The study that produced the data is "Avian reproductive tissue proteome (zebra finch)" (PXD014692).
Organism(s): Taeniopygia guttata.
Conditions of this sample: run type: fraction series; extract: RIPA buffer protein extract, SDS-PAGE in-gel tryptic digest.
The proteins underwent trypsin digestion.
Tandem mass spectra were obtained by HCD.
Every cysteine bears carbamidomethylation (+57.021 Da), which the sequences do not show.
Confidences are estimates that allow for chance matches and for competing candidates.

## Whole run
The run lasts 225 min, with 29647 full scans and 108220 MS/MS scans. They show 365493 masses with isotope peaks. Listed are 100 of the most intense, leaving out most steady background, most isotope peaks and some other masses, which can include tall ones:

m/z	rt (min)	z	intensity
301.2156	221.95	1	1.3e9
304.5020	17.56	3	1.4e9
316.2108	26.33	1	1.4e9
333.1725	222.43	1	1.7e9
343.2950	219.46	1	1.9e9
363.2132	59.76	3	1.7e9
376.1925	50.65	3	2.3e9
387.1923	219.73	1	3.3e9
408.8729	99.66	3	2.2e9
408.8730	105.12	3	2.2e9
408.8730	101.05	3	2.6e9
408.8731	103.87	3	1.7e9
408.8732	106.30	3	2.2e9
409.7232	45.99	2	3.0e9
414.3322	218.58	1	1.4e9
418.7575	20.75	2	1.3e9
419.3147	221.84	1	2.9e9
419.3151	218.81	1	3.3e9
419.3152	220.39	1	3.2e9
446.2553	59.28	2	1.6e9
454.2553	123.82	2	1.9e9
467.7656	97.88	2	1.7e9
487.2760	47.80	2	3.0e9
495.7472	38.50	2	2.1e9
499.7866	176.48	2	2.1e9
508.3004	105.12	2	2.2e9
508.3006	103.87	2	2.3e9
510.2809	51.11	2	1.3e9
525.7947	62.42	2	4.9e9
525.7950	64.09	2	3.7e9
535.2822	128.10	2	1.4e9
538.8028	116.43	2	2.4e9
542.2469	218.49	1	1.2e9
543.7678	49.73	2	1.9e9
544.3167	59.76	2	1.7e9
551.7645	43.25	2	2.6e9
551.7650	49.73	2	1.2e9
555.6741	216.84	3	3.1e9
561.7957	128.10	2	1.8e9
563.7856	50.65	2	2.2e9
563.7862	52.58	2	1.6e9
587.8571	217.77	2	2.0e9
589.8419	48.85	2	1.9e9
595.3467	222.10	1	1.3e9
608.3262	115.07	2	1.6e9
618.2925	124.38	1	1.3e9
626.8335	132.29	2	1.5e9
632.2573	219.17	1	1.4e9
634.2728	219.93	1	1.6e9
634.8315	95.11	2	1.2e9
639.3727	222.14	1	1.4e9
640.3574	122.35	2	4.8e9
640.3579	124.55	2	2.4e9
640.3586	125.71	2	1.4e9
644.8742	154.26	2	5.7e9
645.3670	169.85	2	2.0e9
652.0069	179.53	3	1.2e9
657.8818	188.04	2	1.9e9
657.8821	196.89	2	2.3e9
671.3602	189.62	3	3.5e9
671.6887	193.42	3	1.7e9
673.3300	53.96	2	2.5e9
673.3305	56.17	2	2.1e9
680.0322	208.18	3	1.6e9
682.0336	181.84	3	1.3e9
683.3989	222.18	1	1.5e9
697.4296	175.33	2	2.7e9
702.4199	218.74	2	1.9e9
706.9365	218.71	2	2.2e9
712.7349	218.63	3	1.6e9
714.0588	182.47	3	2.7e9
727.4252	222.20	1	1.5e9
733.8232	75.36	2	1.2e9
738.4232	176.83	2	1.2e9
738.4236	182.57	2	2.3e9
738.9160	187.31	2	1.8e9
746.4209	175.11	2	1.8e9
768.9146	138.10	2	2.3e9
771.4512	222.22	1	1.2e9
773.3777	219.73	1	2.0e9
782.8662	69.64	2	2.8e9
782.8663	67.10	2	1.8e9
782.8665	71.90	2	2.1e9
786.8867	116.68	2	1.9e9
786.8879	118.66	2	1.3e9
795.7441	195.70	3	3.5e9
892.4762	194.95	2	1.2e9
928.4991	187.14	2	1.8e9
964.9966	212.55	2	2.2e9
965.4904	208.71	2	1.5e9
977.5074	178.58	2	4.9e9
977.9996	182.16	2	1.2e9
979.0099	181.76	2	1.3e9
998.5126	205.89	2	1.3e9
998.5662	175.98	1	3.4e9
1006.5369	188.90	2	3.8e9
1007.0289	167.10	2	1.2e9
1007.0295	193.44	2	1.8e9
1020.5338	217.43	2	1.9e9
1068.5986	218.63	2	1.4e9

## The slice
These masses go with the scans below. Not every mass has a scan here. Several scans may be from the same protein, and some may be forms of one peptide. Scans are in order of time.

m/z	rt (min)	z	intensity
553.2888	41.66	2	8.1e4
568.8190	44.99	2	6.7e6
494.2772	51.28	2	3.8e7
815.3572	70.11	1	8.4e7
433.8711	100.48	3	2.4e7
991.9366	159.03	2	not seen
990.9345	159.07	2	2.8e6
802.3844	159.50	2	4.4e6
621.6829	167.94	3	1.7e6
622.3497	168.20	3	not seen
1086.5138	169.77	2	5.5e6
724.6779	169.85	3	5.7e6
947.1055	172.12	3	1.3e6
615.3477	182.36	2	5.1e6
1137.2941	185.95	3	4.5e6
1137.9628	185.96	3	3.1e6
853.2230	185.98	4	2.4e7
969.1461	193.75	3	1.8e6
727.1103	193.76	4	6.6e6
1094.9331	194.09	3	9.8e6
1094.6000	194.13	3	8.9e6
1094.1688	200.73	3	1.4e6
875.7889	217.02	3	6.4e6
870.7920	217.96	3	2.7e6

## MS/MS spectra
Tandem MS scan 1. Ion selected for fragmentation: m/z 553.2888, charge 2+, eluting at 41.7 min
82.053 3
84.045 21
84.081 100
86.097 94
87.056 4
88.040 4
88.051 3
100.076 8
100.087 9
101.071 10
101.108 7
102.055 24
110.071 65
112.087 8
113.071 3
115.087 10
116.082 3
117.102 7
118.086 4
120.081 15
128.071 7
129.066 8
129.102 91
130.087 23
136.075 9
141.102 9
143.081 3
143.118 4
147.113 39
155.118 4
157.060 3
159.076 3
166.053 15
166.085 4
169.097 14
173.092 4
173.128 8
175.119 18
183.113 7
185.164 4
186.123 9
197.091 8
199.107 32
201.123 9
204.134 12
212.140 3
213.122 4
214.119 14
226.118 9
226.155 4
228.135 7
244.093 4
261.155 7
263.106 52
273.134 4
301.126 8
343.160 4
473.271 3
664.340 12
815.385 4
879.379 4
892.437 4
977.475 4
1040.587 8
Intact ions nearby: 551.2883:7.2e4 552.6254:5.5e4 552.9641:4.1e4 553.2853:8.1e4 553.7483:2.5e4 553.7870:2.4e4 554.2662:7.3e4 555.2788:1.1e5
Matches:
* VNEVNQFAGK - 90%
Ion assignments:
82.053 3 unknown
84.045 21 immonium E-18
84.081 100 immonium K-17
86.097 94 unknown
87.056 4 immonium N
88.040 4 unknown
88.051 3 unknown
100.076 8 unknown
100.087 9 unknown
101.071 10 immonium Q
101.108 7 immonium K
102.055 24 immonium E
110.071 65 unknown
112.087 8 unknown
113.071 3 unknown
115.087 10 unknown
116.082 3 unknown
117.102 7 unknown
118.086 4 unknown
120.081 15 immonium F
128.071 7 unknown
129.066 8 unknown
129.102 91 y1-18
130.087 23 y1-17
136.075 9 unknown
141.102 9 unknown
143.081 3 unknown
143.118 4 unknown
147.113 39 y1
155.118 4 unknown
157.060 3 unknown
159.076 3 unknown
166.053 15 unknown
166.085 4 unknown
169.097 14 unknown
173.092 4 unknown
173.128 8 unknown
175.119 18 unknown
183.113 7 unknown
185.164 4 unknown
186.123 9 a2
197.091 8 b2-17
199.107 32 unknown
201.123 9 unknown
204.134 12 y2
212.140 3 unknown
213.122 4 unknown
214.119 14 b2
226.118 9 unknown
226.155 4 unknown
228.135 7 unknown
244.093 4 unknown
261.155 7 unknown
263.106 52 unknown
273.134 4 unknown
301.126 8 unknown
343.160 4 b3
473.271 3 unknown
664.340 12 y6
815.385 4 unknown
879.379 4 unknown
892.437 4 unknown
977.475 4 unknown
1040.587 8 unknown

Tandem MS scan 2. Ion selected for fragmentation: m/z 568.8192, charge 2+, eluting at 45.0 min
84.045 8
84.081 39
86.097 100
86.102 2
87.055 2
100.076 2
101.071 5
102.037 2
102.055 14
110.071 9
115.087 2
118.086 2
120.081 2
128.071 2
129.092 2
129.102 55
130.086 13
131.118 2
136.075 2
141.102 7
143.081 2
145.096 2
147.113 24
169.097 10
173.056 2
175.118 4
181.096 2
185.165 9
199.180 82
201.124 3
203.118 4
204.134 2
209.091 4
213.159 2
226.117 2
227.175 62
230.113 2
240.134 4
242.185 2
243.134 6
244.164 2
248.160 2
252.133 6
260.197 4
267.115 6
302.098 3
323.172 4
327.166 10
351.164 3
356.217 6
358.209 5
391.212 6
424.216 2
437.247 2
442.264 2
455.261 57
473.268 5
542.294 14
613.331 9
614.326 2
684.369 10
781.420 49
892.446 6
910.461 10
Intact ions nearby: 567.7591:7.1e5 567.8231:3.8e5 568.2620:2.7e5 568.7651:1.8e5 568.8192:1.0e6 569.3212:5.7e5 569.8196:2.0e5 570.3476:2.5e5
Matches:
* LLEPAASPPNK - 99%
Ion assignments:
84.045 8 immonium E-18
84.081 39 immonium K-17
86.097 100 immonium L/I
86.102 2 unknown
87.055 2 immonium N
100.076 2 unknown
101.071 5 unknown
102.037 2 unknown
102.055 14 immonium E
110.071 9 unknown
115.087 2 int(AA-28)
118.086 2 unknown
120.081 2 unknown
128.071 2 unknown
129.092 2 unknown
129.102 55 y1-18
130.086 13 y1-17
131.118 2 unknown
136.075 2 unknown
141.102 7 int(PA-28)
143.081 2 int(AA)
145.096 2 unknown
147.113 24 y1
169.097 10 int(PA)
173.056 2 unknown
175.118 4 unknown
181.096 2 unknown
185.165 9 unknown
199.180 82 a2
201.124 3 unknown
203.118 4 unknown
204.134 2 unknown
209.091 4 unknown
213.159 2 unknown
226.117 2 unknown
227.175 62 b2
230.113 2 int(AAS)
240.134 4 int(PAA)
242.185 2 unknown
243.134 6 int(LE)
244.164 2 unknown
248.160 2 unknown
252.133 6 unknown
260.197 4 unknown
267.115 6 unknown
302.098 3 unknown
323.172 4 unknown
327.166 10 int(PAAS)
351.164 3 unknown
356.217 6 b3
358.209 5 y3
391.212 6 y8^2
424.216 2 int(PAASP)
437.247 2 unknown
442.264 2 unknown
455.261 57 y4
473.268 5 unknown
542.294 14 y5
613.331 9 y6
614.326 2 unknown
684.369 10 y7
781.420 49 y8
892.446 6 y9-18
910.461 10 y9

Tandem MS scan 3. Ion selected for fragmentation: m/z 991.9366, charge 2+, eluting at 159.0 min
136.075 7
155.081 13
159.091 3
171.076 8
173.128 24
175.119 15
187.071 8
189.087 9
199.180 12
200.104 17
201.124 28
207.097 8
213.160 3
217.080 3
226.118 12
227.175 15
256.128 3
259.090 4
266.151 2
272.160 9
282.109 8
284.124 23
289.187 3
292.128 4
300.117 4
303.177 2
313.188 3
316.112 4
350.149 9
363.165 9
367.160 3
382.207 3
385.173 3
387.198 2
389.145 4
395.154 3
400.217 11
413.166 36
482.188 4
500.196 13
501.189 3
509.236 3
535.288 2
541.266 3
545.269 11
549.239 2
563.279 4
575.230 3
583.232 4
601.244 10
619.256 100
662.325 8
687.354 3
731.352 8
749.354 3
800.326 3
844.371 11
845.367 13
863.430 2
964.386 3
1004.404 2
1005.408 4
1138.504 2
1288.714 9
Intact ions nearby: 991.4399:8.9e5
Matches:
* SIAQYWLDCPQPGEEST via the M+2 peak - 99%
Ion assignments:
136.075 7 immonium Y
155.081 13 int(PG)
159.091 3 immonium W
171.076 8 unknown
173.128 24 a2
175.119 15 unknown
187.071 8 int(GE)
189.087 9 y2-18
199.180 12 unknown
200.104 17 int(AQ)
201.124 28 b2
207.097 8 y2
213.160 3 unknown
217.080 3 int(ES)
226.118 12 int(PQ)
227.175 15 unknown
256.128 3 unknown
259.090 4 int(EE)
266.151 2 unknown
272.160 9 b3
282.109 8 unknown
284.124 23 int(PGE)
289.187 3 unknown
292.128 4 int(QY)
300.117 4 unknown
303.177 2 unknown
313.188 3 int(IAQ)
316.112 4 int(GEE)
350.149 9 int(YW)
363.165 9 int(AQY)
367.160 3 unknown
382.207 3 b4-18
385.173 3 unknown
387.198 2 unknown
389.145 4 int(LDC)
395.154 3 unknown
400.217 11 b4
413.166 36 int(PGEE)
482.188 4 unknown
500.196 13 int(PGEES)
501.189 3 unknown
509.236 3 int(PQPGE)
535.288 2 a5
541.266 3 unknown
545.269 11 b5-18
549.239 2 unknown
563.279 4 b5
575.230 3 int(WLDC)
583.232 4 unknown
601.244 10 y6-18
619.256 100 y6
662.325 8 unknown
687.354 3 unknown
731.352 8 b6-18
749.354 3 b6
800.326 3 unknown
844.371 11 y8
845.367 13 unknown
863.430 2 unknown
964.386 3 unknown
1004.404 2 y9
1005.408 4 y9 iso1
1138.504 2 unknown
1288.714 9 unknown

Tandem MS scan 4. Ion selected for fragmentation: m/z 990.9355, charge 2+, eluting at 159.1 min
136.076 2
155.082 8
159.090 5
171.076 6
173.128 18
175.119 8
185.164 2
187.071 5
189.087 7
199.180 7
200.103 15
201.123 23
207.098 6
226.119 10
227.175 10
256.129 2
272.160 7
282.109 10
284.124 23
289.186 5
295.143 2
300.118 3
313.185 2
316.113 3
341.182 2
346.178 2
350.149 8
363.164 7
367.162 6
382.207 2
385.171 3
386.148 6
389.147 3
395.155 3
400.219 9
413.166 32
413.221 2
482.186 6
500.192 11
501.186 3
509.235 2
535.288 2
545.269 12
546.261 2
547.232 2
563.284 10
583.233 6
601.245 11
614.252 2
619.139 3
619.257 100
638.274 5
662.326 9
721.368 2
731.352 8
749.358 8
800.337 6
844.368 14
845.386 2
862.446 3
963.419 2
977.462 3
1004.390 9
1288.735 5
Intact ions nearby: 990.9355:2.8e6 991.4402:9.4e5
Matches:
* SIAQYWLDCPQPGEEST - 99%
Ion assignments:
136.076 2 immonium Y
155.082 8 int(PG)
159.090 5 immonium W
171.076 6 unknown
173.128 18 a2
175.119 8 unknown
185.164 2 unknown
187.071 5 int(GE)
189.087 7 y2-18
199.180 7 unknown
200.103 15 int(AQ)
201.123 23 b2
207.098 6 y2
226.119 10 int(PQ)
227.175 10 unknown
256.129 2 unknown
272.160 7 b3
282.109 10 unknown
284.124 23 int(PGE)
289.186 5 unknown
295.143 2 unknown
300.118 3 unknown
313.185 2 int(IAQ)
316.113 3 int(GEE)
341.182 2 unknown
346.178 2 unknown
350.149 8 int(YW)
363.164 7 int(AQY)
367.162 6 unknown
382.207 2 b4-18
385.171 3 unknown
386.148 6 int(CPQ)
389.147 3 int(LDC)
395.155 3 unknown
400.219 9 b4
413.166 32 int(PGEE)
413.221 2 unknown
482.186 6 unknown
500.192 11 unknown
501.186 3 unknown
509.235 2 int(PQPGE)
535.288 2 a5
545.269 12 b5-18
546.261 2 b5-17
547.232 2 unknown
563.284 10 b5
583.233 6 unknown
601.245 11 y6-18
614.252 2 unknown
619.139 3 unknown
619.257 100 y6
638.274 5 int(PQPGEE)
662.326 9 unknown
721.368 2 a6
731.352 8 b6-18
749.358 8 b6
800.337 6 unknown
844.368 14 y8
845.386 2 unknown
862.446 3 b7
963.419 2 unknown
977.462 3 unknown
1004.390 9 y9
1288.735 5 unknown

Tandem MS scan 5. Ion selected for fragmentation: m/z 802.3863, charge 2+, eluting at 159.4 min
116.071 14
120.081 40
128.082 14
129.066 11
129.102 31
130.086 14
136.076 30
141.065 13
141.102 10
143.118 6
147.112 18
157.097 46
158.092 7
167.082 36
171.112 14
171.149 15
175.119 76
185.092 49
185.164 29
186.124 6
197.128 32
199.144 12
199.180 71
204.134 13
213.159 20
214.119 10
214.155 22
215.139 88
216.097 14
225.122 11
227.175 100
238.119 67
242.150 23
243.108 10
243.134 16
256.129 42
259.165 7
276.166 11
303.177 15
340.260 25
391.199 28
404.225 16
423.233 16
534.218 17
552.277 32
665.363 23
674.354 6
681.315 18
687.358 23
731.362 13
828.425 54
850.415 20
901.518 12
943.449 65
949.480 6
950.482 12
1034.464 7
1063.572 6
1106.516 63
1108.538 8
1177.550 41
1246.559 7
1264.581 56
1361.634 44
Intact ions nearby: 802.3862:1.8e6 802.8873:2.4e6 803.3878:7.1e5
Matches:
* ELPSAYDYIEFTR - 99%
Ion assignments:
116.071 14 unknown
120.081 40 immonium F
128.082 14 unknown
129.066 11 unknown
129.102 31 unknown
130.086 14 unknown
136.076 30 immonium Y
141.065 13 unknown
141.102 10 unknown
143.118 6 unknown
147.112 18 unknown
157.097 46 int(PS-28)
158.092 7 y1-17
167.082 36 int(PS-18)
171.112 14 unknown
171.149 15 unknown
175.119 76 y1
185.092 49 int(PS)
185.164 29 unknown
186.124 6 unknown
197.128 32 unknown
199.144 12 unknown
199.180 71 unknown
204.134 13 unknown
213.159 20 unknown
214.119 10 unknown
214.155 22 unknown
215.139 88 a2
216.097 14 unknown
225.122 11 b2-18
227.175 100 unknown
238.119 67 int(PSA-18)
242.150 23 unknown
243.108 10 unknown
243.134 16 b2
256.129 42 int(PSA)
259.165 7 unknown
276.166 11 y2
303.177 15 unknown
340.260 25 unknown
391.199 28 unknown
404.225 16 unknown
423.233 16 y3
534.218 17 int(PSAYD)
552.277 32 y4
665.363 23 y5
674.354 6 unknown
681.315 18 y11^2
687.358 23 unknown
731.362 13 unknown
828.425 54 y6
850.415 20 unknown
901.518 12 unknown
943.449 65 y7
949.480 6 unknown
950.482 12 unknown
1034.464 7 unknown
1063.572 6 unknown
1106.516 63 y8
1108.538 8 unknown
1177.550 41 y9
1246.559 7 unknown
1264.581 56 y10
1361.634 44 y11

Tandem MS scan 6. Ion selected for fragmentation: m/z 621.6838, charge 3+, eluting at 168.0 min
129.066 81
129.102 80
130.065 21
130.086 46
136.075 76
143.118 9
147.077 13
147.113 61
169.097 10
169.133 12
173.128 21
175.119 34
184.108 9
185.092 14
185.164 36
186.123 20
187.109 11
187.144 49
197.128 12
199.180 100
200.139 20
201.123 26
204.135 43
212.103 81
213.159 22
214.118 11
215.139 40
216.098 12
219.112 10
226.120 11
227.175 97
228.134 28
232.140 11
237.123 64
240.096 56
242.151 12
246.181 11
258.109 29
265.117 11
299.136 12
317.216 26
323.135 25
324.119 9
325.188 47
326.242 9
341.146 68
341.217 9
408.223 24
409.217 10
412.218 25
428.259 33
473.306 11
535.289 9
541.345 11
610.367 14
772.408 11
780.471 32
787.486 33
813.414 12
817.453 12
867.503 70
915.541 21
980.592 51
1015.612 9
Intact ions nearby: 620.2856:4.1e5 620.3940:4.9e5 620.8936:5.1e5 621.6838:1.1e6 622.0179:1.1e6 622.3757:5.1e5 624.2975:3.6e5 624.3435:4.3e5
Matches:
* EQTLSPNIISGLHNIVK - 99%
Ion assignments:
129.066 81 unknown
129.102 80 y1-18
130.065 21 unknown
130.086 46 y1-17
136.075 76 unknown
143.118 9 unknown
147.077 13 unknown
147.113 61 y1
169.097 10 unknown
169.133 12 unknown
173.128 21 unknown
175.119 34 unknown
184.108 9 unknown
185.092 14 unknown
185.164 36 unknown
186.123 20 unknown
187.109 11 unknown
187.144 49 unknown
197.128 12 unknown
199.180 100 unknown
200.139 20 unknown
201.123 26 unknown
204.135 43 unknown
212.103 81 unknown
213.159 22 unknown
214.118 11 unknown
215.139 40 unknown
216.098 12 unknown
219.112 10 unknown
226.120 11 unknown
227.175 97 unknown
228.134 28 unknown
232.140 11 unknown
237.123 64 unknown
240.096 56 b2-18
242.151 12 unknown
246.181 11 y2
258.109 29 b2
265.117 11 unknown
299.136 12 int(SPN)
317.216 26 unknown
323.135 25 unknown
324.119 9 unknown
325.188 47 int(PNI)
326.242 9 unknown
341.146 68 b3-18
341.217 9 int(NII)
408.223 24 unknown
409.217 10 unknown
412.218 25 int(LSPN)
428.259 33 unknown
473.306 11 y4
535.289 9 unknown
541.345 11 unknown
610.367 14 y5
772.408 11 unknown
780.471 32 y7
787.486 33 unknown
813.414 12 unknown
817.453 12 unknown
867.503 70 y8
915.541 21 unknown
980.592 51 y9
1015.612 9 unknown

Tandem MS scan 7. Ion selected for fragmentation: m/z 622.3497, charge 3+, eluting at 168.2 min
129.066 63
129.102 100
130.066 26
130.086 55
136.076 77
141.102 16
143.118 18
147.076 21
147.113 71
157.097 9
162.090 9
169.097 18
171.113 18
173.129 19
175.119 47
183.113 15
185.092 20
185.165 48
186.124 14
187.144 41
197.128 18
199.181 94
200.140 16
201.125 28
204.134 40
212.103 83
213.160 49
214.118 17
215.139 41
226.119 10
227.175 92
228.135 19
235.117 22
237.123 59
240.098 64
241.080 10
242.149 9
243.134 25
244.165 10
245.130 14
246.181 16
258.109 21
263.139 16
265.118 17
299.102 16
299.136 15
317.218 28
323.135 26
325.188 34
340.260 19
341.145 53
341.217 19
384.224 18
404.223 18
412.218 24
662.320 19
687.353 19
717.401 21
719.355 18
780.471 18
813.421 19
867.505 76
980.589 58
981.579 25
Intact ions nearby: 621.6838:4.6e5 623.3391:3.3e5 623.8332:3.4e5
Matches:
* EQTLSPNIISGLHNIVK via the M+2 peak - 85%
Ion assignments:
129.066 63 unknown
129.102 100 y1-18
130.066 26 unknown
130.086 55 y1-17
136.076 77 unknown
141.102 16 unknown
143.118 18 unknown
147.076 21 unknown
147.113 71 y1
157.097 9 unknown
162.090 9 unknown
169.097 18 unknown
171.113 18 unknown
173.129 19 unknown
175.119 47 unknown
183.113 15 unknown
185.092 20 unknown
185.165 48 unknown
186.124 14 unknown
187.144 41 unknown
197.128 18 unknown
199.181 94 unknown
200.140 16 unknown
201.125 28 unknown
204.134 40 unknown
212.103 83 unknown
213.160 49 unknown
214.118 17 unknown
215.139 41 unknown
226.119 10 unknown
227.175 92 unknown
228.135 19 unknown
235.117 22 unknown
237.123 59 unknown
240.098 64 b2-18
241.080 10 b2-17
242.149 9 unknown
243.134 25 unknown
244.165 10 unknown
245.130 14 unknown
246.181 16 y2
258.109 21 b2
263.139 16 unknown
265.118 17 unknown
299.102 16 unknown
299.136 15 int(SPN)
317.218 28 unknown
323.135 26 unknown
325.188 34 int(PNI)
340.260 19 unknown
341.145 53 b3-18
341.217 19 int(NII)
384.224 18 unknown
404.223 18 unknown
412.218 24 int(LSPN)
662.320 19 unknown
687.353 19 b13-17^2
717.401 21 unknown
719.355 18 unknown
780.471 18 y7
813.421 19 unknown
867.505 76 y8
980.589 58 y9
981.579 25 unknown

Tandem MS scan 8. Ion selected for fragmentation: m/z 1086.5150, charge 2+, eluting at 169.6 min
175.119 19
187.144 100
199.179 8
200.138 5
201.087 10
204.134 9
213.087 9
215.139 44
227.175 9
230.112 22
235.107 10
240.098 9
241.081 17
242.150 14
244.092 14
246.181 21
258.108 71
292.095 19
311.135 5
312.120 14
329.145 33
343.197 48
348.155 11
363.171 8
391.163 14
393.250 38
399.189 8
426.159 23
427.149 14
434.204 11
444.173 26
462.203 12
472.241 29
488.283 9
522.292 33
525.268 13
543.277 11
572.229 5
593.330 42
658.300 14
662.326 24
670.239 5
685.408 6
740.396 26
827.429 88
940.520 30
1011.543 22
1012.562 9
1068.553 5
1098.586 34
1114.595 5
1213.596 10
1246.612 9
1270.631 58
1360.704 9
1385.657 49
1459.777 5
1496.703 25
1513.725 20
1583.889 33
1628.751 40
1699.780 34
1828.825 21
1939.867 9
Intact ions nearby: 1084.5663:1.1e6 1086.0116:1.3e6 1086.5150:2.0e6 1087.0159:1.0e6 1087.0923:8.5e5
Matches:
* TIQEADQDGDSAISFAEFVK via the M+1 peak - 99%
Ion assignments:
175.119 19 unknown
187.144 100 a2
199.179 8 unknown
200.138 5 unknown
201.087 10 int(EA)
204.134 9 unknown
213.087 9 unknown
215.139 44 b2
227.175 9 unknown
230.112 22 int(QE-28)
235.107 10 int(SF)
240.098 9 int(QE-18)
241.081 17 unknown
242.150 14 int(IQ)
244.092 14 int(DQ)
246.181 21 y2
258.108 71 int(QE)
292.095 19 unknown
311.135 5 int(QEA-18)
312.120 14 unknown
329.145 33 int(QEA)
343.197 48 b3
348.155 11 int(FAE)
363.171 8 unknown
391.163 14 unknown
393.250 38 y3
399.189 8 unknown
426.159 23 unknown
427.149 14 unknown
434.204 11 unknown
444.173 26 int(QEAD)
462.203 12 unknown
472.241 29 b4
488.283 9 unknown
522.292 33 y4
525.268 13 b5-18
543.277 11 b5
572.229 5 unknown
593.330 42 y5
658.300 14 b6
662.326 24 unknown
670.239 5 unknown
685.408 6 unknown
740.396 26 y6
827.429 88 y7
940.520 30 y8
1011.543 22 y9
1012.562 9 unknown
1068.553 5 unknown
1098.586 34 y10
1114.595 5 unknown
1213.596 10 unknown
1246.612 9 unknown
1270.631 58 y12
1360.704 9 unknown
1385.657 49 y13
1459.777 5 unknown
1496.703 25 unknown
1513.725 20 y14
1583.889 33 unknown
1628.751 40 y15
1699.780 34 y16
1828.825 21 y17
1939.867 9 y18-17

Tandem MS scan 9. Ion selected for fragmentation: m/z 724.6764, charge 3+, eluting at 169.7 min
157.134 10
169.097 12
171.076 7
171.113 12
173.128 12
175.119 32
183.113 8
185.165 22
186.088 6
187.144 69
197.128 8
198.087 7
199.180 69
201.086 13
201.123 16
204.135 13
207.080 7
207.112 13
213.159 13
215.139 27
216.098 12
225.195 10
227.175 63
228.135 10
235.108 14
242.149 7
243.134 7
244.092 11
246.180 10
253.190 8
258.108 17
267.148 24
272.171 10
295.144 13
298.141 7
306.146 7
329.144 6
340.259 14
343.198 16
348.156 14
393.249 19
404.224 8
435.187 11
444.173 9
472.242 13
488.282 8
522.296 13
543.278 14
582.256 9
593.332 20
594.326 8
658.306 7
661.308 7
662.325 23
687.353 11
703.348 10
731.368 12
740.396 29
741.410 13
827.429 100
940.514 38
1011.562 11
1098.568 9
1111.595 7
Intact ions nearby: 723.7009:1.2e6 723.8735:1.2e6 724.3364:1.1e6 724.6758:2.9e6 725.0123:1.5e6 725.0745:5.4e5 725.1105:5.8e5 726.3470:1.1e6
Matches:
* TIQEADQDGDSAISFAEFVK via the M+1 peak - 98%
Ion assignments:
157.134 10 unknown
169.097 12 unknown
171.076 7 unknown
171.113 12 unknown
173.128 12 unknown
175.119 32 unknown
183.113 8 unknown
185.165 22 unknown
186.088 6 unknown
187.144 69 a2
197.128 8 y3^2
198.087 7 unknown
199.180 69 unknown
201.086 13 unknown
201.123 16 unknown
204.135 13 unknown
207.080 7 unknown
207.112 13 unknown
213.159 13 unknown
215.139 27 b2
216.098 12 unknown
225.195 10 unknown
227.175 63 unknown
228.135 10 unknown
235.108 14 unknown
242.149 7 unknown
243.134 7 unknown
244.092 11 unknown
246.180 10 y2
253.190 8 unknown
258.108 17 unknown
267.148 24 unknown
272.171 10 unknown
295.144 13 unknown
298.141 7 unknown
306.146 7 int(SFA)
329.144 6 int(QEA)
340.259 14 unknown
343.198 16 b3
348.156 14 int(FAE)
393.249 19 y3
404.224 8 unknown
435.187 11 int(SFAE)
444.173 9 int(QEAD)
472.242 13 b4
488.282 8 unknown
522.296 13 y4
543.278 14 b5
582.256 9 unknown
593.332 20 y5
594.326 8 unknown
658.306 7 b6
661.308 7 unknown
662.325 23 unknown
687.353 11 unknown
703.348 10 unknown
731.368 12 unknown
740.396 29 y6
741.410 13 unknown
827.429 100 y7
940.514 38 y8
1011.562 11 y9
1098.568 9 y10
1111.595 7 unknown

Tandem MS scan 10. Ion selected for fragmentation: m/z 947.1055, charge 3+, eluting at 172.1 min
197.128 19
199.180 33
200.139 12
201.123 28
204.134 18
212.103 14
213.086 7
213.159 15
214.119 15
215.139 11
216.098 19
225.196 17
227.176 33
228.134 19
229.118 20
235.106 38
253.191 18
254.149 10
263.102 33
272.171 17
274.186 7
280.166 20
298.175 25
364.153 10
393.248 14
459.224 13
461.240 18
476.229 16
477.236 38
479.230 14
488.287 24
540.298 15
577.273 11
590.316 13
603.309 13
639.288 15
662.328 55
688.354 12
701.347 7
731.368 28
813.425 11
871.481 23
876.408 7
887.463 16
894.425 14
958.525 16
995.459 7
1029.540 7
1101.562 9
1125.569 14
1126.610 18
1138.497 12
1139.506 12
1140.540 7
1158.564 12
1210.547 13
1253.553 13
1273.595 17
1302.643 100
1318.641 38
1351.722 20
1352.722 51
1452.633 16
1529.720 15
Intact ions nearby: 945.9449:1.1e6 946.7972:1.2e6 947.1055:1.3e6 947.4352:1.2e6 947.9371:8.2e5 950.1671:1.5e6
Matches:
* DLESEGLMADEVQAVQQQEVYGM[Oxidation]PR via the M+1 peak - 55%
Ion assignments:
197.128 19 unknown
199.180 33 unknown
200.139 12 unknown
201.123 28 a2
204.134 18 unknown
212.103 14 unknown
213.086 7 unknown
213.159 15 unknown
214.119 15 unknown
215.139 11 unknown
216.098 19 unknown
225.196 17 unknown
227.176 33 unknown
228.134 19 unknown
229.118 20 b2
235.106 38 unknown
253.191 18 unknown
254.149 10 unknown
263.102 33 unknown
272.171 17 y2
274.186 7 unknown
280.166 20 unknown
298.175 25 unknown
364.153 10 unknown
393.248 14 unknown
459.224 13 unknown
461.240 18 unknown
476.229 16 y4
477.236 38 unknown
479.230 14 unknown
488.287 24 unknown
540.298 15 unknown
577.273 11 unknown
590.316 13 unknown
603.309 13 unknown
639.288 15 y5
662.328 55 unknown
688.354 12 unknown
701.347 7 unknown
731.368 28 unknown
813.425 11 unknown
871.481 23 unknown
876.408 7 unknown
887.463 16 unknown
894.425 14 unknown
958.525 16 unknown
995.459 7 y8
1029.540 7 unknown
1101.562 9 unknown
1125.569 14 unknown
1126.610 18 unknown
1138.497 12 unknown
1139.506 12 unknown
1140.540 7 unknown
1158.564 12 unknown
1210.547 13 unknown
1253.553 13 unknown
1273.595 17 unknown
1302.643 100 unknown
1318.641 38 unknown
1351.722 20 unknown
1352.722 51 unknown
1452.633 16 unknown
1529.720 15 unknown

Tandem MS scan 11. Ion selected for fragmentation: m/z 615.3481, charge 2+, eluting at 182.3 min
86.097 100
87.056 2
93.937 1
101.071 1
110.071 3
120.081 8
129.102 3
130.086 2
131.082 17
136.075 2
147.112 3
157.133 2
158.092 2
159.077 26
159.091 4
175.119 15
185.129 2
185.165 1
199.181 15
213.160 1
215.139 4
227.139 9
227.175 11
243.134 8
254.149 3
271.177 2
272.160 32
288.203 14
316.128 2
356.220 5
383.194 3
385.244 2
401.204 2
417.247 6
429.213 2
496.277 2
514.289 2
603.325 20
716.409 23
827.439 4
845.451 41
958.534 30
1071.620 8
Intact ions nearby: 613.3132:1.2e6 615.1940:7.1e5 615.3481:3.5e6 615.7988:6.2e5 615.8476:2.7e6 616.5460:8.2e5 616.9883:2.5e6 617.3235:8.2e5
Matches:
* SALLELWELR - 99%
Ion assignments:
86.097 100 immonium L/I
87.056 2 unknown
93.937 1 unknown
101.071 1 unknown
110.071 3 unknown
120.081 8 unknown
129.102 3 unknown
130.086 2 unknown
131.082 17 a2
136.075 2 unknown
147.112 3 unknown
157.133 2 int(AL-28)
158.092 2 y1-17
159.077 26 b2
159.091 4 immonium W
175.119 15 y1
185.129 2 int(AL)
185.165 1 unknown
199.181 15 int(LL-28)
213.160 1 unknown
215.139 4 int(LE-28)
227.139 9 unknown
227.175 11 int(LL)
243.134 8 int(LE)
254.149 3 b3-18
271.177 2 y2-17
272.160 32 b3
288.203 14 y2
316.128 2 int(WE)
356.220 5 int(LLE)
383.194 3 unknown
385.244 2 b4
401.204 2 unknown
417.247 6 y3
429.213 2 int(ELW)
496.277 2 b5-18
514.289 2 b5
603.325 20 y4
716.409 23 y5
827.439 4 y6-18
845.451 41 y6
958.534 30 y7
1071.620 8 y8

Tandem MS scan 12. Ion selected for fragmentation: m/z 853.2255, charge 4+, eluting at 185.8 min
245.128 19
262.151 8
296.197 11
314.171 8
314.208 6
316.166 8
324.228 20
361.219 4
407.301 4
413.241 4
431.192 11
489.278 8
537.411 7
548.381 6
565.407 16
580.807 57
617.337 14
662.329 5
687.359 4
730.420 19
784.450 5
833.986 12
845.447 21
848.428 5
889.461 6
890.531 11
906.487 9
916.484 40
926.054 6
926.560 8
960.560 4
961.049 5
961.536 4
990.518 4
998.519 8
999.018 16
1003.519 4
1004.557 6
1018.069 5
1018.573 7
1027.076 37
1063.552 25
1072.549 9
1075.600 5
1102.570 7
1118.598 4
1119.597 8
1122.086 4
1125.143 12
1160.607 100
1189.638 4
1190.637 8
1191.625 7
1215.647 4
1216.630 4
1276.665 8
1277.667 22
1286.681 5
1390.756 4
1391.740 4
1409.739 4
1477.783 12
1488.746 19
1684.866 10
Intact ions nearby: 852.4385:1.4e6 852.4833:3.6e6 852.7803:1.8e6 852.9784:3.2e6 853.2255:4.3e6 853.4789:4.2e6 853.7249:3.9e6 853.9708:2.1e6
Matches:
* KLPLLPSLTNQPHQVLASDPVPFADLQQVSR via the M+1 peak - 99%
Ion assignments:
245.128 19 int(PF)
262.151 8 y2
296.197 11 unknown
314.171 8 unknown
314.208 6 unknown
316.166 8 int(PFA)
324.228 20 int(LPL)
361.219 4 y3
407.301 4 unknown
413.241 4 unknown
431.192 11 int(PFAD)
489.278 8 y4
537.411 7 a5
548.381 6 b5-17
565.407 16 b5
580.807 57 y10^2
617.337 14 y5
662.329 5 unknown
687.359 4 unknown
730.420 19 y6
784.450 5 b14^2
833.986 12 b15^2
845.447 21 y7
848.428 5 unknown
889.461 6 unknown
890.531 11 b16^2
906.487 9 unknown
916.484 40 y8
926.054 6 b17^2
926.560 8 b17^2 iso1
960.560 4 b18-18^2
961.049 5 b18-17^2
961.536 4 unknown
990.518 4 unknown
998.519 8 unknown
999.018 16 unknown
1003.519 4 unknown
1004.557 6 unknown
1018.069 5 b19-18^2
1018.573 7 b19-18^2 iso1
1027.076 37 b19^2
1063.552 25 y9
1072.549 9 unknown
1075.600 5 b20^2
1102.570 7 y20^2
1118.598 4 unknown
1119.597 8 unknown
1122.086 4 unknown
1125.143 12 b21^2
1160.607 100 y10
1189.638 4 unknown
1190.637 8 unknown
1191.625 7 unknown
1215.647 4 unknown
1216.630 4 unknown
1276.665 8 unknown
1277.667 22 unknown
1286.681 5 unknown
1390.756 4 unknown
1391.740 4 unknown
1409.739 4 unknown
1477.783 12 unknown
1488.746 19 unknown
1684.866 10 unknown

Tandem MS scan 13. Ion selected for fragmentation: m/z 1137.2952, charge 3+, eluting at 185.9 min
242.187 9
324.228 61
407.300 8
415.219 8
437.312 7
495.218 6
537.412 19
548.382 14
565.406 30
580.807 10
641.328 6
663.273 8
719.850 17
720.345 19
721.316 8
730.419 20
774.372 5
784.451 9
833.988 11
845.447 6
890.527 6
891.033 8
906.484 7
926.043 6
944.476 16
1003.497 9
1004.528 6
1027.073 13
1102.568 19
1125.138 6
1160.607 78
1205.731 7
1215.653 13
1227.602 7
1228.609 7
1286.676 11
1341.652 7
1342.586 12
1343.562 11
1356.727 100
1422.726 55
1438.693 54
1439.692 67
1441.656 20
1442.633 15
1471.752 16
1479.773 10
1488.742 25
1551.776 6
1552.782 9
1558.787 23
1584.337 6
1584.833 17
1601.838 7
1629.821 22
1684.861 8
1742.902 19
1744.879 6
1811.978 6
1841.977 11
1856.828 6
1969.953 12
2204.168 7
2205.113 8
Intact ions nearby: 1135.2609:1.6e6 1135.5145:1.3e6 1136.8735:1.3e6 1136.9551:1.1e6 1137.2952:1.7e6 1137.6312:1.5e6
Matches:
* KLPLLPSLTNQPHQVLASDPVPFADLQQVSR via the M+1 peak - 90%
Ion assignments:
242.187 9 b2
324.228 61 int(LPL)
407.300 8 unknown
415.219 8 unknown
437.312 7 int(LPLL)
495.218 6 unknown
537.412 19 a5
548.382 14 b5-17
565.406 30 b5
580.807 10 y10^2
641.328 6 int(PSLTNQ)
663.273 8 unknown
719.850 17 unknown
720.345 19 unknown
721.316 8 unknown
730.419 20 y6
774.372 5 unknown
784.451 9 b14^2
833.988 11 b15^2
845.447 6 y7
890.527 6 b16^2
891.033 8 b16^2 iso1
906.484 7 unknown
926.043 6 b17^2
944.476 16 unknown
1003.497 9 unknown
1004.528 6 unknown
1027.073 13 b19^2
1102.568 19 y20^2
1125.138 6 b21^2
1160.607 78 y10
1205.731 7 b11
1215.653 13 unknown
1227.602 7 unknown
1228.609 7 unknown
1286.676 11 unknown
1341.652 7 unknown
1342.586 12 unknown
1343.562 11 unknown
1356.727 100 y12
1422.726 55 y26^2
1438.693 54 unknown
1439.692 67 unknown
1441.656 20 unknown
1442.633 15 unknown
1471.752 16 y13
1479.773 10 unknown
1488.742 25 unknown
1551.776 6 unknown
1552.782 9 unknown
1558.787 23 y14
1584.337 6 y29^2
1584.833 17 y29^2 iso1
1601.838 7 unknown
1629.821 22 y15
1684.861 8 unknown
1742.902 19 y16
1744.879 6 unknown
1811.978 6 unknown
1841.977 11 y17
1856.828 6 unknown
1969.953 12 unknown
2204.168 7 unknown
2205.113 8 unknown

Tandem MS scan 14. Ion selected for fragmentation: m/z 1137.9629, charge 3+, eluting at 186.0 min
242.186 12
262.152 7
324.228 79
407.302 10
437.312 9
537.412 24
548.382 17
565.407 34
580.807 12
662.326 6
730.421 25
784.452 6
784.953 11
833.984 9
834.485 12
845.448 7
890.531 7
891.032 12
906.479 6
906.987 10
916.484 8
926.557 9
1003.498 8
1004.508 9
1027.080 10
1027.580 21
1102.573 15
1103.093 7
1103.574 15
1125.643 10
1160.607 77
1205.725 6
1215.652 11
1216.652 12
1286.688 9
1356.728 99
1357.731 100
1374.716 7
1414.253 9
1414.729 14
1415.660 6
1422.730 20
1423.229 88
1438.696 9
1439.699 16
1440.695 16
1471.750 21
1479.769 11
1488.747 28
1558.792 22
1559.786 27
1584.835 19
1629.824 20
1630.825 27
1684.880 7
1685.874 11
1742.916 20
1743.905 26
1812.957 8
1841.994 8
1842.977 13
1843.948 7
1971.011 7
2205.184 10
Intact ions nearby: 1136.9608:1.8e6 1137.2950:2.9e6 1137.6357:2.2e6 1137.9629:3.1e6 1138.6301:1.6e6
Matches:
* KLPLLPSLTNQPHQVLASDPVPFADLQQVSR via the M+3 peak - 70%
* KLPLLPSLTN[Deamidated]QPHQVLASDPVPFADLQQVSR via the M+2 peak - 10%
Either deamidation, or the instrument picked a heavier isotope.
Ion assignments for the leading candidate:
242.186 12 b2
262.152 7 y2
324.228 79 int(LPL)
407.302 10 unknown
437.312 9 int(LPLL)
537.412 24 a5
548.382 17 b5-17
565.407 34 b5
580.807 12 y10^2
662.326 6 unknown
730.421 25 y6
784.452 6 b14^2
784.953 11 b14^2 iso1
833.984 9 b15^2
834.485 12 b15^2 iso1
845.448 7 y7
890.531 7 b16^2
891.032 12 b16^2 iso1
906.479 6 unknown
906.987 10 unknown
916.484 8 y8
926.557 9 unknown
1003.498 8 unknown
1004.508 9 unknown
1027.080 10 b19^2
1027.580 21 b19^2 iso1
1102.573 15 y20^2
1103.093 7 unknown
1103.574 15 unknown
1125.643 10 unknown
1160.607 77 y10
1205.725 6 b11
1215.652 11 unknown
1216.652 12 unknown
1286.688 9 unknown
1356.728 99 y12
1357.731 100 y12 iso1
1374.716 7 unknown
1414.253 9 unknown
1414.729 14 unknown
1415.660 6 unknown
1422.730 20 y26^2
1423.229 88 y26^2 iso1
1438.696 9 unknown
1439.699 16 unknown
1440.695 16 unknown
1471.750 21 y13
1479.769 11 unknown
1488.747 28 unknown
1558.792 22 y14
1559.786 27 y14 iso1
1584.835 19 unknown
1629.824 20 y15
1630.825 27 y15 iso1
1684.880 7 unknown
1685.874 11 unknown
1742.916 20 y16
1743.905 26 y16 iso1
1812.957 8 unknown
1841.994 8 y17
1842.977 13 unknown
1843.948 7 unknown
1971.011 7 unknown
2205.184 10 unknown

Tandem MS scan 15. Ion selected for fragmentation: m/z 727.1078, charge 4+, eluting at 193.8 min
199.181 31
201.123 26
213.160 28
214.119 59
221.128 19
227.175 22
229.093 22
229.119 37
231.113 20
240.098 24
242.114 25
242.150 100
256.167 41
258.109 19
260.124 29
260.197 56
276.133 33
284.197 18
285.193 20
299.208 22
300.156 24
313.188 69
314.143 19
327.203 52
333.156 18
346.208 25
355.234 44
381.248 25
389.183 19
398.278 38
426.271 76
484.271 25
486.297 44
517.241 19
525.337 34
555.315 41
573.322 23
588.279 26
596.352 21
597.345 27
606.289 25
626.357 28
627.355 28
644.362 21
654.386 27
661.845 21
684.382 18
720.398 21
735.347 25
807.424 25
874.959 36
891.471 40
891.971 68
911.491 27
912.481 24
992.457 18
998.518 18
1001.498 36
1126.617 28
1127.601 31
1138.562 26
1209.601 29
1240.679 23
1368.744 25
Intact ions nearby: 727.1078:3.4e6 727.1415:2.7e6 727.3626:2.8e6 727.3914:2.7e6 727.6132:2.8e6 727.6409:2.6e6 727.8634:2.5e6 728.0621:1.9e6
Matches:
* TGTFQAFEQFGQQLLAHGHYASPEIK - 90%
Ion assignments:
199.181 31 unknown
201.123 26 unknown
213.160 28 unknown
214.119 59 unknown
221.128 19 unknown
227.175 22 unknown
229.093 22 unknown
229.119 37 unknown
231.113 20 unknown
240.098 24 unknown
242.114 25 b3-18
242.150 100 unknown
256.167 41 unknown
258.109 19 unknown
260.124 29 b3
260.197 56 y2
276.133 33 unknown
284.197 18 unknown
285.193 20 unknown
299.208 22 unknown
300.156 24 unknown
313.188 69 unknown
314.143 19 unknown
327.203 52 unknown
333.156 18 int(QFG)
346.208 25 unknown
355.234 44 int(QLL)
381.248 25 unknown
389.183 19 b4-18
398.278 38 unknown
426.271 76 unknown
484.271 25 unknown
486.297 44 y4
517.241 19 b5-18
525.337 34 unknown
555.315 41 y5-18
573.322 23 y5
588.279 26 b6-18
596.352 21 unknown
597.345 27 unknown
606.289 25 b6
626.357 28 unknown
627.355 28 unknown
644.362 21 y6
654.386 27 unknown
661.845 21 y12^2
684.382 18 unknown
720.398 21 unknown
735.347 25 b7-18
807.424 25 y7
874.959 36 y16^2
891.471 40 unknown
891.971 68 unknown
911.491 27 unknown
912.481 24 unknown
992.457 18 unknown
998.518 18 unknown
1001.498 36 y9
1126.617 28 unknown
1127.601 31 unknown
1138.562 26 y10
1209.601 29 y11
1240.679 23 unknown
1368.744 25 unknown
Apparently also in the isolation window: VAAALVEAANNVDDLAGALSKLSDLHAQK, 4+, precursor 726.89. Ions: 242.150 [b3], 313.188 [b4], 346.208 [y3], 426.271 [b5], 525.337 [b6], 596.352 [y5], 654.386 [b7], 911.491 [y8], 1126.617 [y10]

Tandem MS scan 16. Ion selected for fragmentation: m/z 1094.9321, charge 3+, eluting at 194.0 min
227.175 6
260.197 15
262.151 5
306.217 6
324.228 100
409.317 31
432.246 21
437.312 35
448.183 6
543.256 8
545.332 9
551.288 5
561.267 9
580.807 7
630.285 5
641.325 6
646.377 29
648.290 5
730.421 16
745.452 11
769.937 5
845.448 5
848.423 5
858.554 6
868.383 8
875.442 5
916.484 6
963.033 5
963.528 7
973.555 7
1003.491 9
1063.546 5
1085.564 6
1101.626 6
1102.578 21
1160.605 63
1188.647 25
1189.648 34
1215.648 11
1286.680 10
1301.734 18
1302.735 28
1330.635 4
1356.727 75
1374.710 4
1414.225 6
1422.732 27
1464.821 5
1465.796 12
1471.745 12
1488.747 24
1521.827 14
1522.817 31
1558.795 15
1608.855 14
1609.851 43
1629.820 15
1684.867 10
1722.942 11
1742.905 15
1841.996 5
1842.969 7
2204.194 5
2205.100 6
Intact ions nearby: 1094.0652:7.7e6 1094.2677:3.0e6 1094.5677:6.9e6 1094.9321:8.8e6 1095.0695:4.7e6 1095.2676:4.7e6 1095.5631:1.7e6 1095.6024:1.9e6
Matches:
* LPLLPSLTNQPHQVLASDPVPFADLQQVSR via the M+2 peak - 99%
Ion assignments:
227.175 6 int(LL)
260.197 15 unknown
262.151 5 y2
306.217 6 b3-18
324.228 100 b3
409.317 31 a4
432.246 21 unknown
437.312 35 b4
448.183 6 unknown
543.256 8 unknown
545.332 9 unknown
551.288 5 unknown
561.267 9 unknown
580.807 7 y10^2
630.285 5 unknown
641.325 6 int(PSLTNQ)
646.377 29 unknown
648.290 5 unknown
730.421 16 y6
745.452 11 unknown
769.937 5 b14^2
845.448 5 y7
848.423 5 unknown
858.554 6 unknown
868.383 8 unknown
875.442 5 unknown
916.484 6 y8
963.033 5 b18^2
963.528 7 b18^2 iso1
973.555 7 unknown
1003.491 9 unknown
1063.546 5 y9
1085.564 6 unknown
1101.626 6 unknown
1102.578 21 y20^2
1160.605 63 y10
1188.647 25 unknown
1189.648 34 unknown
1215.648 11 unknown
1286.680 10 unknown
1301.734 18 unknown
1302.735 28 unknown
1330.635 4 unknown
1356.727 75 y12
1374.710 4 unknown
1414.225 6 y26-17^2
1422.732 27 y26^2
1464.821 5 unknown
1465.796 12 unknown
1471.745 12 y13
1488.747 24 unknown
1521.827 14 unknown
1522.817 31 unknown
1558.795 15 y14
1608.855 14 unknown
1609.851 43 unknown
1629.820 15 y15
1684.867 10 unknown
1722.942 11 unknown
1742.905 15 y16
1841.996 5 unknown
1842.969 7 unknown
2204.194 5 unknown
2205.100 6 unknown

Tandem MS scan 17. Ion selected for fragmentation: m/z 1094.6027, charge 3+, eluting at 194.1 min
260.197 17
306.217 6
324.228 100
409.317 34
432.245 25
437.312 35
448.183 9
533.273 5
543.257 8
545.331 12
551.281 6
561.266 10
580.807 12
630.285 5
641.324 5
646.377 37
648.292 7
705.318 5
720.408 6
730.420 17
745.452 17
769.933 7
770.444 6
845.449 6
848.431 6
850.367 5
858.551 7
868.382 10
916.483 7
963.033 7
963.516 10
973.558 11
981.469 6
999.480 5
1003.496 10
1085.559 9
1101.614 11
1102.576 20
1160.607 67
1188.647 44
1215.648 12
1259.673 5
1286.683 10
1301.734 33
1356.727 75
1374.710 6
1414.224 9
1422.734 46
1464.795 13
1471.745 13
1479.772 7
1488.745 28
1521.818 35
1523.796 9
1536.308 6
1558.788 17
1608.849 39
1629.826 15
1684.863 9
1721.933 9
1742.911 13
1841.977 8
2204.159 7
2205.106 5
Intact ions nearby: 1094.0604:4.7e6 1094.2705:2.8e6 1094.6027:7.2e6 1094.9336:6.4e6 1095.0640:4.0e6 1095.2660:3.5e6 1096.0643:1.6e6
Matches:
* LPLLPSLTNQPHQVLASDPVPFADLQQVSR via the M+1 peak - 90%
Ion assignments:
260.197 17 unknown
306.217 6 b3-18
324.228 100 b3
409.317 34 a4
432.245 25 unknown
437.312 35 b4
448.183 9 unknown
533.273 5 unknown
543.257 8 unknown
545.331 12 unknown
551.281 6 unknown
561.266 10 unknown
580.807 12 y10^2
630.285 5 unknown
641.324 5 int(PSLTNQ)
646.377 37 unknown
648.292 7 unknown
705.318 5 unknown
720.408 6 b13^2
730.420 17 y6
745.452 17 unknown
769.933 7 b14^2
770.444 6 unknown
845.449 6 y7
848.431 6 unknown
850.367 5 unknown
858.551 7 unknown
868.382 10 unknown
916.483 7 y8
963.033 7 b18^2
963.516 10 unknown
973.558 11 unknown
981.469 6 unknown
999.480 5 unknown
1003.496 10 unknown
1085.559 9 unknown
1101.614 11 unknown
1102.576 20 y20^2
1160.607 67 y10
1188.647 44 unknown
1215.648 12 unknown
1259.673 5 y11
1286.683 10 unknown
1301.734 33 unknown
1356.727 75 y12
1374.710 6 unknown
1414.224 9 y26-17^2
1422.734 46 y26^2
1464.795 13 unknown
1471.745 13 y13
1479.772 7 unknown
1488.745 28 unknown
1521.818 35 unknown
1523.796 9 unknown
1536.308 6 unknown
1558.788 17 y14
1608.849 39 unknown
1629.826 15 y15
1684.863 9 unknown
1721.933 9 unknown
1742.911 13 y16
1841.977 8 y17
2204.159 7 y20
2205.106 5 unknown

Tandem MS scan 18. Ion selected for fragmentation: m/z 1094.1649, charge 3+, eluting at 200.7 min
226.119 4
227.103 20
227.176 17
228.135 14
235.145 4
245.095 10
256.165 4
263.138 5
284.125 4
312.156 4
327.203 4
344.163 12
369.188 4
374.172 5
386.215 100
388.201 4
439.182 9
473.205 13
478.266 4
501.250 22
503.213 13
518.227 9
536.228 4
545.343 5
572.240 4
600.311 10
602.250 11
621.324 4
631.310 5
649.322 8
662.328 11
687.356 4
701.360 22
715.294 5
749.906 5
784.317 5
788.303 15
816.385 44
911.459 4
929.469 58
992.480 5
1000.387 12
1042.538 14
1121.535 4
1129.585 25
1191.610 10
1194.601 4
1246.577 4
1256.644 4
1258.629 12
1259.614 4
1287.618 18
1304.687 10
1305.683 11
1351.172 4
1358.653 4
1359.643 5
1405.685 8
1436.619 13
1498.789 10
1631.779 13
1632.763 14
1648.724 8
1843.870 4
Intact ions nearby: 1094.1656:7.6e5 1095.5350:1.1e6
Matches:
* SLGYDLPM[Oxidation]VEEGEPDPEFESILDTVDPNR via the M+1 peak - 95%
Ion assignments:
226.119 4 unknown
227.103 20 int(EP)
227.176 17 int(IL)
228.135 14 unknown
235.145 4 unknown
245.095 10 int(PM[Oxidation])
256.165 4 unknown
263.138 5 unknown
284.125 4 int(GEP)
312.156 4 int(VDP)
327.203 4 unknown
344.163 12 int(PM[Oxidation]V)
369.188 4 y3-17
374.172 5 int(PEF)
386.215 100 y3
388.201 4 unknown
439.182 9 int(EPDP)
473.205 13 int(DLPM[Oxidation])
478.266 4 unknown
501.250 22 y4
503.213 13 int(PEFE)
518.227 9 b5-18
536.228 4 b5
545.343 5 unknown
572.240 4 unknown
600.311 10 y5
602.250 11 int(PM[Oxidation]VEE)
621.324 4 a6
631.310 5 b6-18
649.322 8 b6
662.328 11 unknown
687.356 4 unknown
701.360 22 y6
715.294 5 int(PDPEFE)
749.906 5 unknown
784.317 5 unknown
788.303 15 unknown
816.385 44 y7
911.459 4 y8-18
929.469 58 y8
992.480 5 b9
1000.387 12 unknown
1042.538 14 y9
1121.535 4 b10
1129.585 25 y10
1191.610 10 unknown
1194.601 4 unknown
1246.577 4 unknown
1256.644 4 unknown
1258.629 12 y11
1259.614 4 unknown
1287.618 18 unknown
1304.687 10 unknown
1305.683 11 unknown
1351.172 4 unknown
1358.653 4 unknown
1359.643 5 unknown
1405.685 8 y12
1436.619 13 b13
1498.789 10 unknown
1631.779 13 y14
1632.763 14 unknown
1648.724 8 b15
1843.870 4 y16

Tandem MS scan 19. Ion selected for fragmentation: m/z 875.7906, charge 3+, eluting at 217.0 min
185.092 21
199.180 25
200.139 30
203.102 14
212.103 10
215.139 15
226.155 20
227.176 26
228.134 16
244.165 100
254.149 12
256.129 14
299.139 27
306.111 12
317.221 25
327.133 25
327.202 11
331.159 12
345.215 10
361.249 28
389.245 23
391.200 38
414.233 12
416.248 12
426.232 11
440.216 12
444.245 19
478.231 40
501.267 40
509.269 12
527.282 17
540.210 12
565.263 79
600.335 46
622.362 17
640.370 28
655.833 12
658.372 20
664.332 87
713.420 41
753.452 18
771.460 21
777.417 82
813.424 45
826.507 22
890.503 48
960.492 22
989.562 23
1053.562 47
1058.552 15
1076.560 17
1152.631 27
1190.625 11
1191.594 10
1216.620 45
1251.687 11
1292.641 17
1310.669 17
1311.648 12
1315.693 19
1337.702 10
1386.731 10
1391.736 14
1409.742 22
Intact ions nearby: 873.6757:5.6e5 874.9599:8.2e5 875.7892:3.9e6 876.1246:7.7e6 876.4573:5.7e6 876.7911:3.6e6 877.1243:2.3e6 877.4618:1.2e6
Matches:
* TTAGLTLLGTM[Oxidation]YAVYYLLVSSM[Oxidation]PK - 99%
Ion assignments:
185.092 21 b2-18
199.180 25 int(LL-28)
200.139 30 unknown
203.102 14 b2
212.103 10 unknown
215.139 15 int(LT)
226.155 20 y2-18
227.176 26 int(LL)
228.134 16 unknown
244.165 100 y2
254.149 12 unknown
256.129 14 b3-18
299.139 27 int(YY-28)
306.111 12 int(GTM[Oxidation])
317.221 25 unknown
327.133 25 int(YY)
327.202 11 y3-64
331.159 12 b4
345.215 10 unknown
361.249 28 unknown
389.245 23 unknown
391.200 38 y3
414.233 12 y4-64
416.248 12 a5
426.232 11 b5-18
440.216 12 int(YYL)
444.245 19 b5
478.231 40 y4
501.267 40 y5-64
509.269 12 unknown
527.282 17 y9^2
540.210 12 unknown
565.263 79 y5
600.335 46 y6-64
622.362 17 unknown
640.370 28 b7-18
655.833 12 unknown
658.372 20 b7
664.332 87 y6
713.420 41 y7-64
753.452 18 b8-18
771.460 21 b8
777.417 82 y7
813.424 45 unknown
826.507 22 y8-64
890.503 48 y8
960.492 22 unknown
989.562 23 y9-64
1053.562 47 y9
1058.552 15 b11-18
1076.560 17 b11
1152.631 27 y10-64
1190.625 11 unknown
1191.594 10 unknown
1216.620 45 y10
1251.687 11 unknown
1292.641 17 unknown
1310.669 17 b13
1311.648 12 unknown
1315.693 19 y11
1337.702 10 unknown
1386.731 10 y12
1391.736 14 unknown
1409.742 22 b14

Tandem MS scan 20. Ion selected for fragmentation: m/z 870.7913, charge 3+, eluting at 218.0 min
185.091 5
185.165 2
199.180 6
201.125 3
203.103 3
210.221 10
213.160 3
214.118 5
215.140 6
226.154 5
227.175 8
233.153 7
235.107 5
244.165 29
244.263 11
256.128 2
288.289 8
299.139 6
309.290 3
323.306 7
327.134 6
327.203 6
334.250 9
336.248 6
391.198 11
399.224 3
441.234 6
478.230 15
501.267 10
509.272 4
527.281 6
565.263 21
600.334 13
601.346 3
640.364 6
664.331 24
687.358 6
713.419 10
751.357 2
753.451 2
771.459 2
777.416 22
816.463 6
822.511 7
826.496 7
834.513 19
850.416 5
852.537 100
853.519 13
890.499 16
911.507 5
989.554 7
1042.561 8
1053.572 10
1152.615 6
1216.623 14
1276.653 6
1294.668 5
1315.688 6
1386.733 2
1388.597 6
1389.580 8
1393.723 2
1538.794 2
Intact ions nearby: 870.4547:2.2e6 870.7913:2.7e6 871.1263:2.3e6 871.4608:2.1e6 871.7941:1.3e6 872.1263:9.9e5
Matches:
* TTAGLTLLGTMYAVYYLLVSSM[Oxidation]PK via the M+1 peak - 99%
Ion assignments:
185.091 5 b2-18
185.165 2 unknown
199.180 6 unknown
201.125 3 unknown
203.103 3 b2
210.221 10 unknown
213.160 3 unknown
214.118 5 unknown
215.140 6 unknown
226.154 5 y2-18
227.175 8 unknown
233.153 7 unknown
235.107 5 unknown
244.165 29 y2
244.263 11 unknown
256.128 2 b3-18
288.289 8 unknown
299.139 6 unknown
309.290 3 unknown
323.306 7 unknown
327.134 6 unknown
327.203 6 y3-64
334.250 9 unknown
336.248 6 unknown
391.198 11 y3
399.224 3 unknown
441.234 6 unknown
478.230 15 y4
501.267 10 y5-64
509.272 4 unknown
527.281 6 y9^2
565.263 21 y5
600.334 13 y6-64
601.346 3 unknown
640.364 6 b7-18
664.331 24 y6
687.358 6 unknown
713.419 10 y7-64
751.357 2 unknown
753.451 2 b8-18
771.459 2 b8
777.416 22 y7
816.463 6 unknown
822.511 7 unknown
826.496 7 y8-64
834.513 19 unknown
850.416 5 unknown
852.537 100 unknown
853.519 13 unknown
890.499 16 y8
911.507 5 b10-18
989.554 7 unknown
1042.561 8 b11-18
1053.572 10 y9
1152.615 6 unknown
1216.623 14 y10
1276.653 6 b13-18
1294.668 5 b13
1315.688 6 y11
1386.733 2 y12
1388.597 6 unknown
1389.580 8 unknown
1393.723 2 b14
1538.794 2 b15-18

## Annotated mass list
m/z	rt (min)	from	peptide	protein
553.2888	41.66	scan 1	VNEVNQFAGK	SPTAN1
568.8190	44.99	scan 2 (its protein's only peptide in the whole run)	LLEPAASPPNK	LAMTOR1 (rests on one peptide)
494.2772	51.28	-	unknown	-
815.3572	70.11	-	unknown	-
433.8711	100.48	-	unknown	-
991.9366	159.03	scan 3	SIAQYWLDCPQPGEEST via the M+2 peak	VTN
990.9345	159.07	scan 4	SIAQYWLDCPQPGEEST	VTN
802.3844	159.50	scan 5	ELPSAYDYIEFTR	SPTAN1
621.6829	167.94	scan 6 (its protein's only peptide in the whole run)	EQTLSPNIISGLHNIVK	SEC31A (rests on one peptide)
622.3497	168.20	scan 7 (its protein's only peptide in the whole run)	EQTLSPNIISGLHNIVK via the M+2 peak	SEC31A (rests on one peptide)
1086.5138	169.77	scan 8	TIQEADQDGDSAISFAEFVK via the M+1 peak	CHP1
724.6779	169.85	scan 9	TIQEADQDGDSAISFAEFVK via the M+1 peak	CHP1
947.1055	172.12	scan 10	DLESEGLMADEVQAVQQQEVYGM[Oxidation]PR via the M+1 peak (uncertain)	SPTAN1, if the peptide is right
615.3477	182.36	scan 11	SALLELWELR	SPTAN1
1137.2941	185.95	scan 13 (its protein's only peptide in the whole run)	KLPLLPSLTNQPHQVLASDPVPFADLQQVSR via the M+1 peak	LAMTOR1 (rests on one peptide)
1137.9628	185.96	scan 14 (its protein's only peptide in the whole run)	KLPLLPSLTNQPHQVLASDPVPFADLQQVSR via the M+3 peak (uncertain)	LAMTOR1, if the peptide is right (rests on one peptide)
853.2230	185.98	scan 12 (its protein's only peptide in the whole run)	KLPLLPSLTNQPHQVLASDPVPFADLQQVSR via the M+1 peak	LAMTOR1 (rests on one peptide)
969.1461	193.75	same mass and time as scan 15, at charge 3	TGTFQAFEQFGQQLLAHGHYASPEIK	SPTAN1
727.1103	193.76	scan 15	TGTFQAFEQFGQQLLAHGHYASPEIK	SPTAN1
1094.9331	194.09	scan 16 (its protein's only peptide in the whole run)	LPLLPSLTNQPHQVLASDPVPFADLQQVSR via the M+2 peak	LAMTOR1 (rests on one peptide)
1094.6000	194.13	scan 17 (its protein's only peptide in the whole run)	LPLLPSLTNQPHQVLASDPVPFADLQQVSR via the M+1 peak	LAMTOR1 (rests on one peptide)
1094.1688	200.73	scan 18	SLGYDLPM[Oxidation]VEEGEPDPEFESILDTVDPNR via the M+1 peak	SPTAN1
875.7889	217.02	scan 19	TTAGLTLLGTM[Oxidation]YAVYYLLVSSM[Oxidation]PK	Cytochrome c oxidase subunit 7A2, mitochondrial (B5FXU8)
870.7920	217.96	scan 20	TTAGLTLLGTMYAVYYLLVSSM[Oxidation]PK via the M+1 peak	Cytochrome c oxidase subunit 7A2, mitochondrial (B5FXU8)

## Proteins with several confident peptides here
- Scans 1, 5, 11, 15 and 18: 5 peptides of Spectrin alpha chain, non-erythrocytic 1 (SPTAN1, A0A674G7G4). These scans cover residues 205-214, 450-459, 1391-1416, 2358-2386 and 2459-2471 of its 2476 residues. Scan 10 may belong here too.
- Scans 2, 12, 13, 16 and 17: 3 peptides of Ragulator complex protein LAMTOR1 (LAMTOR1, H0ZTN6). These scans cover residues 21-31 and 104-134 of its 161 residues. Scan 14 may belong here too.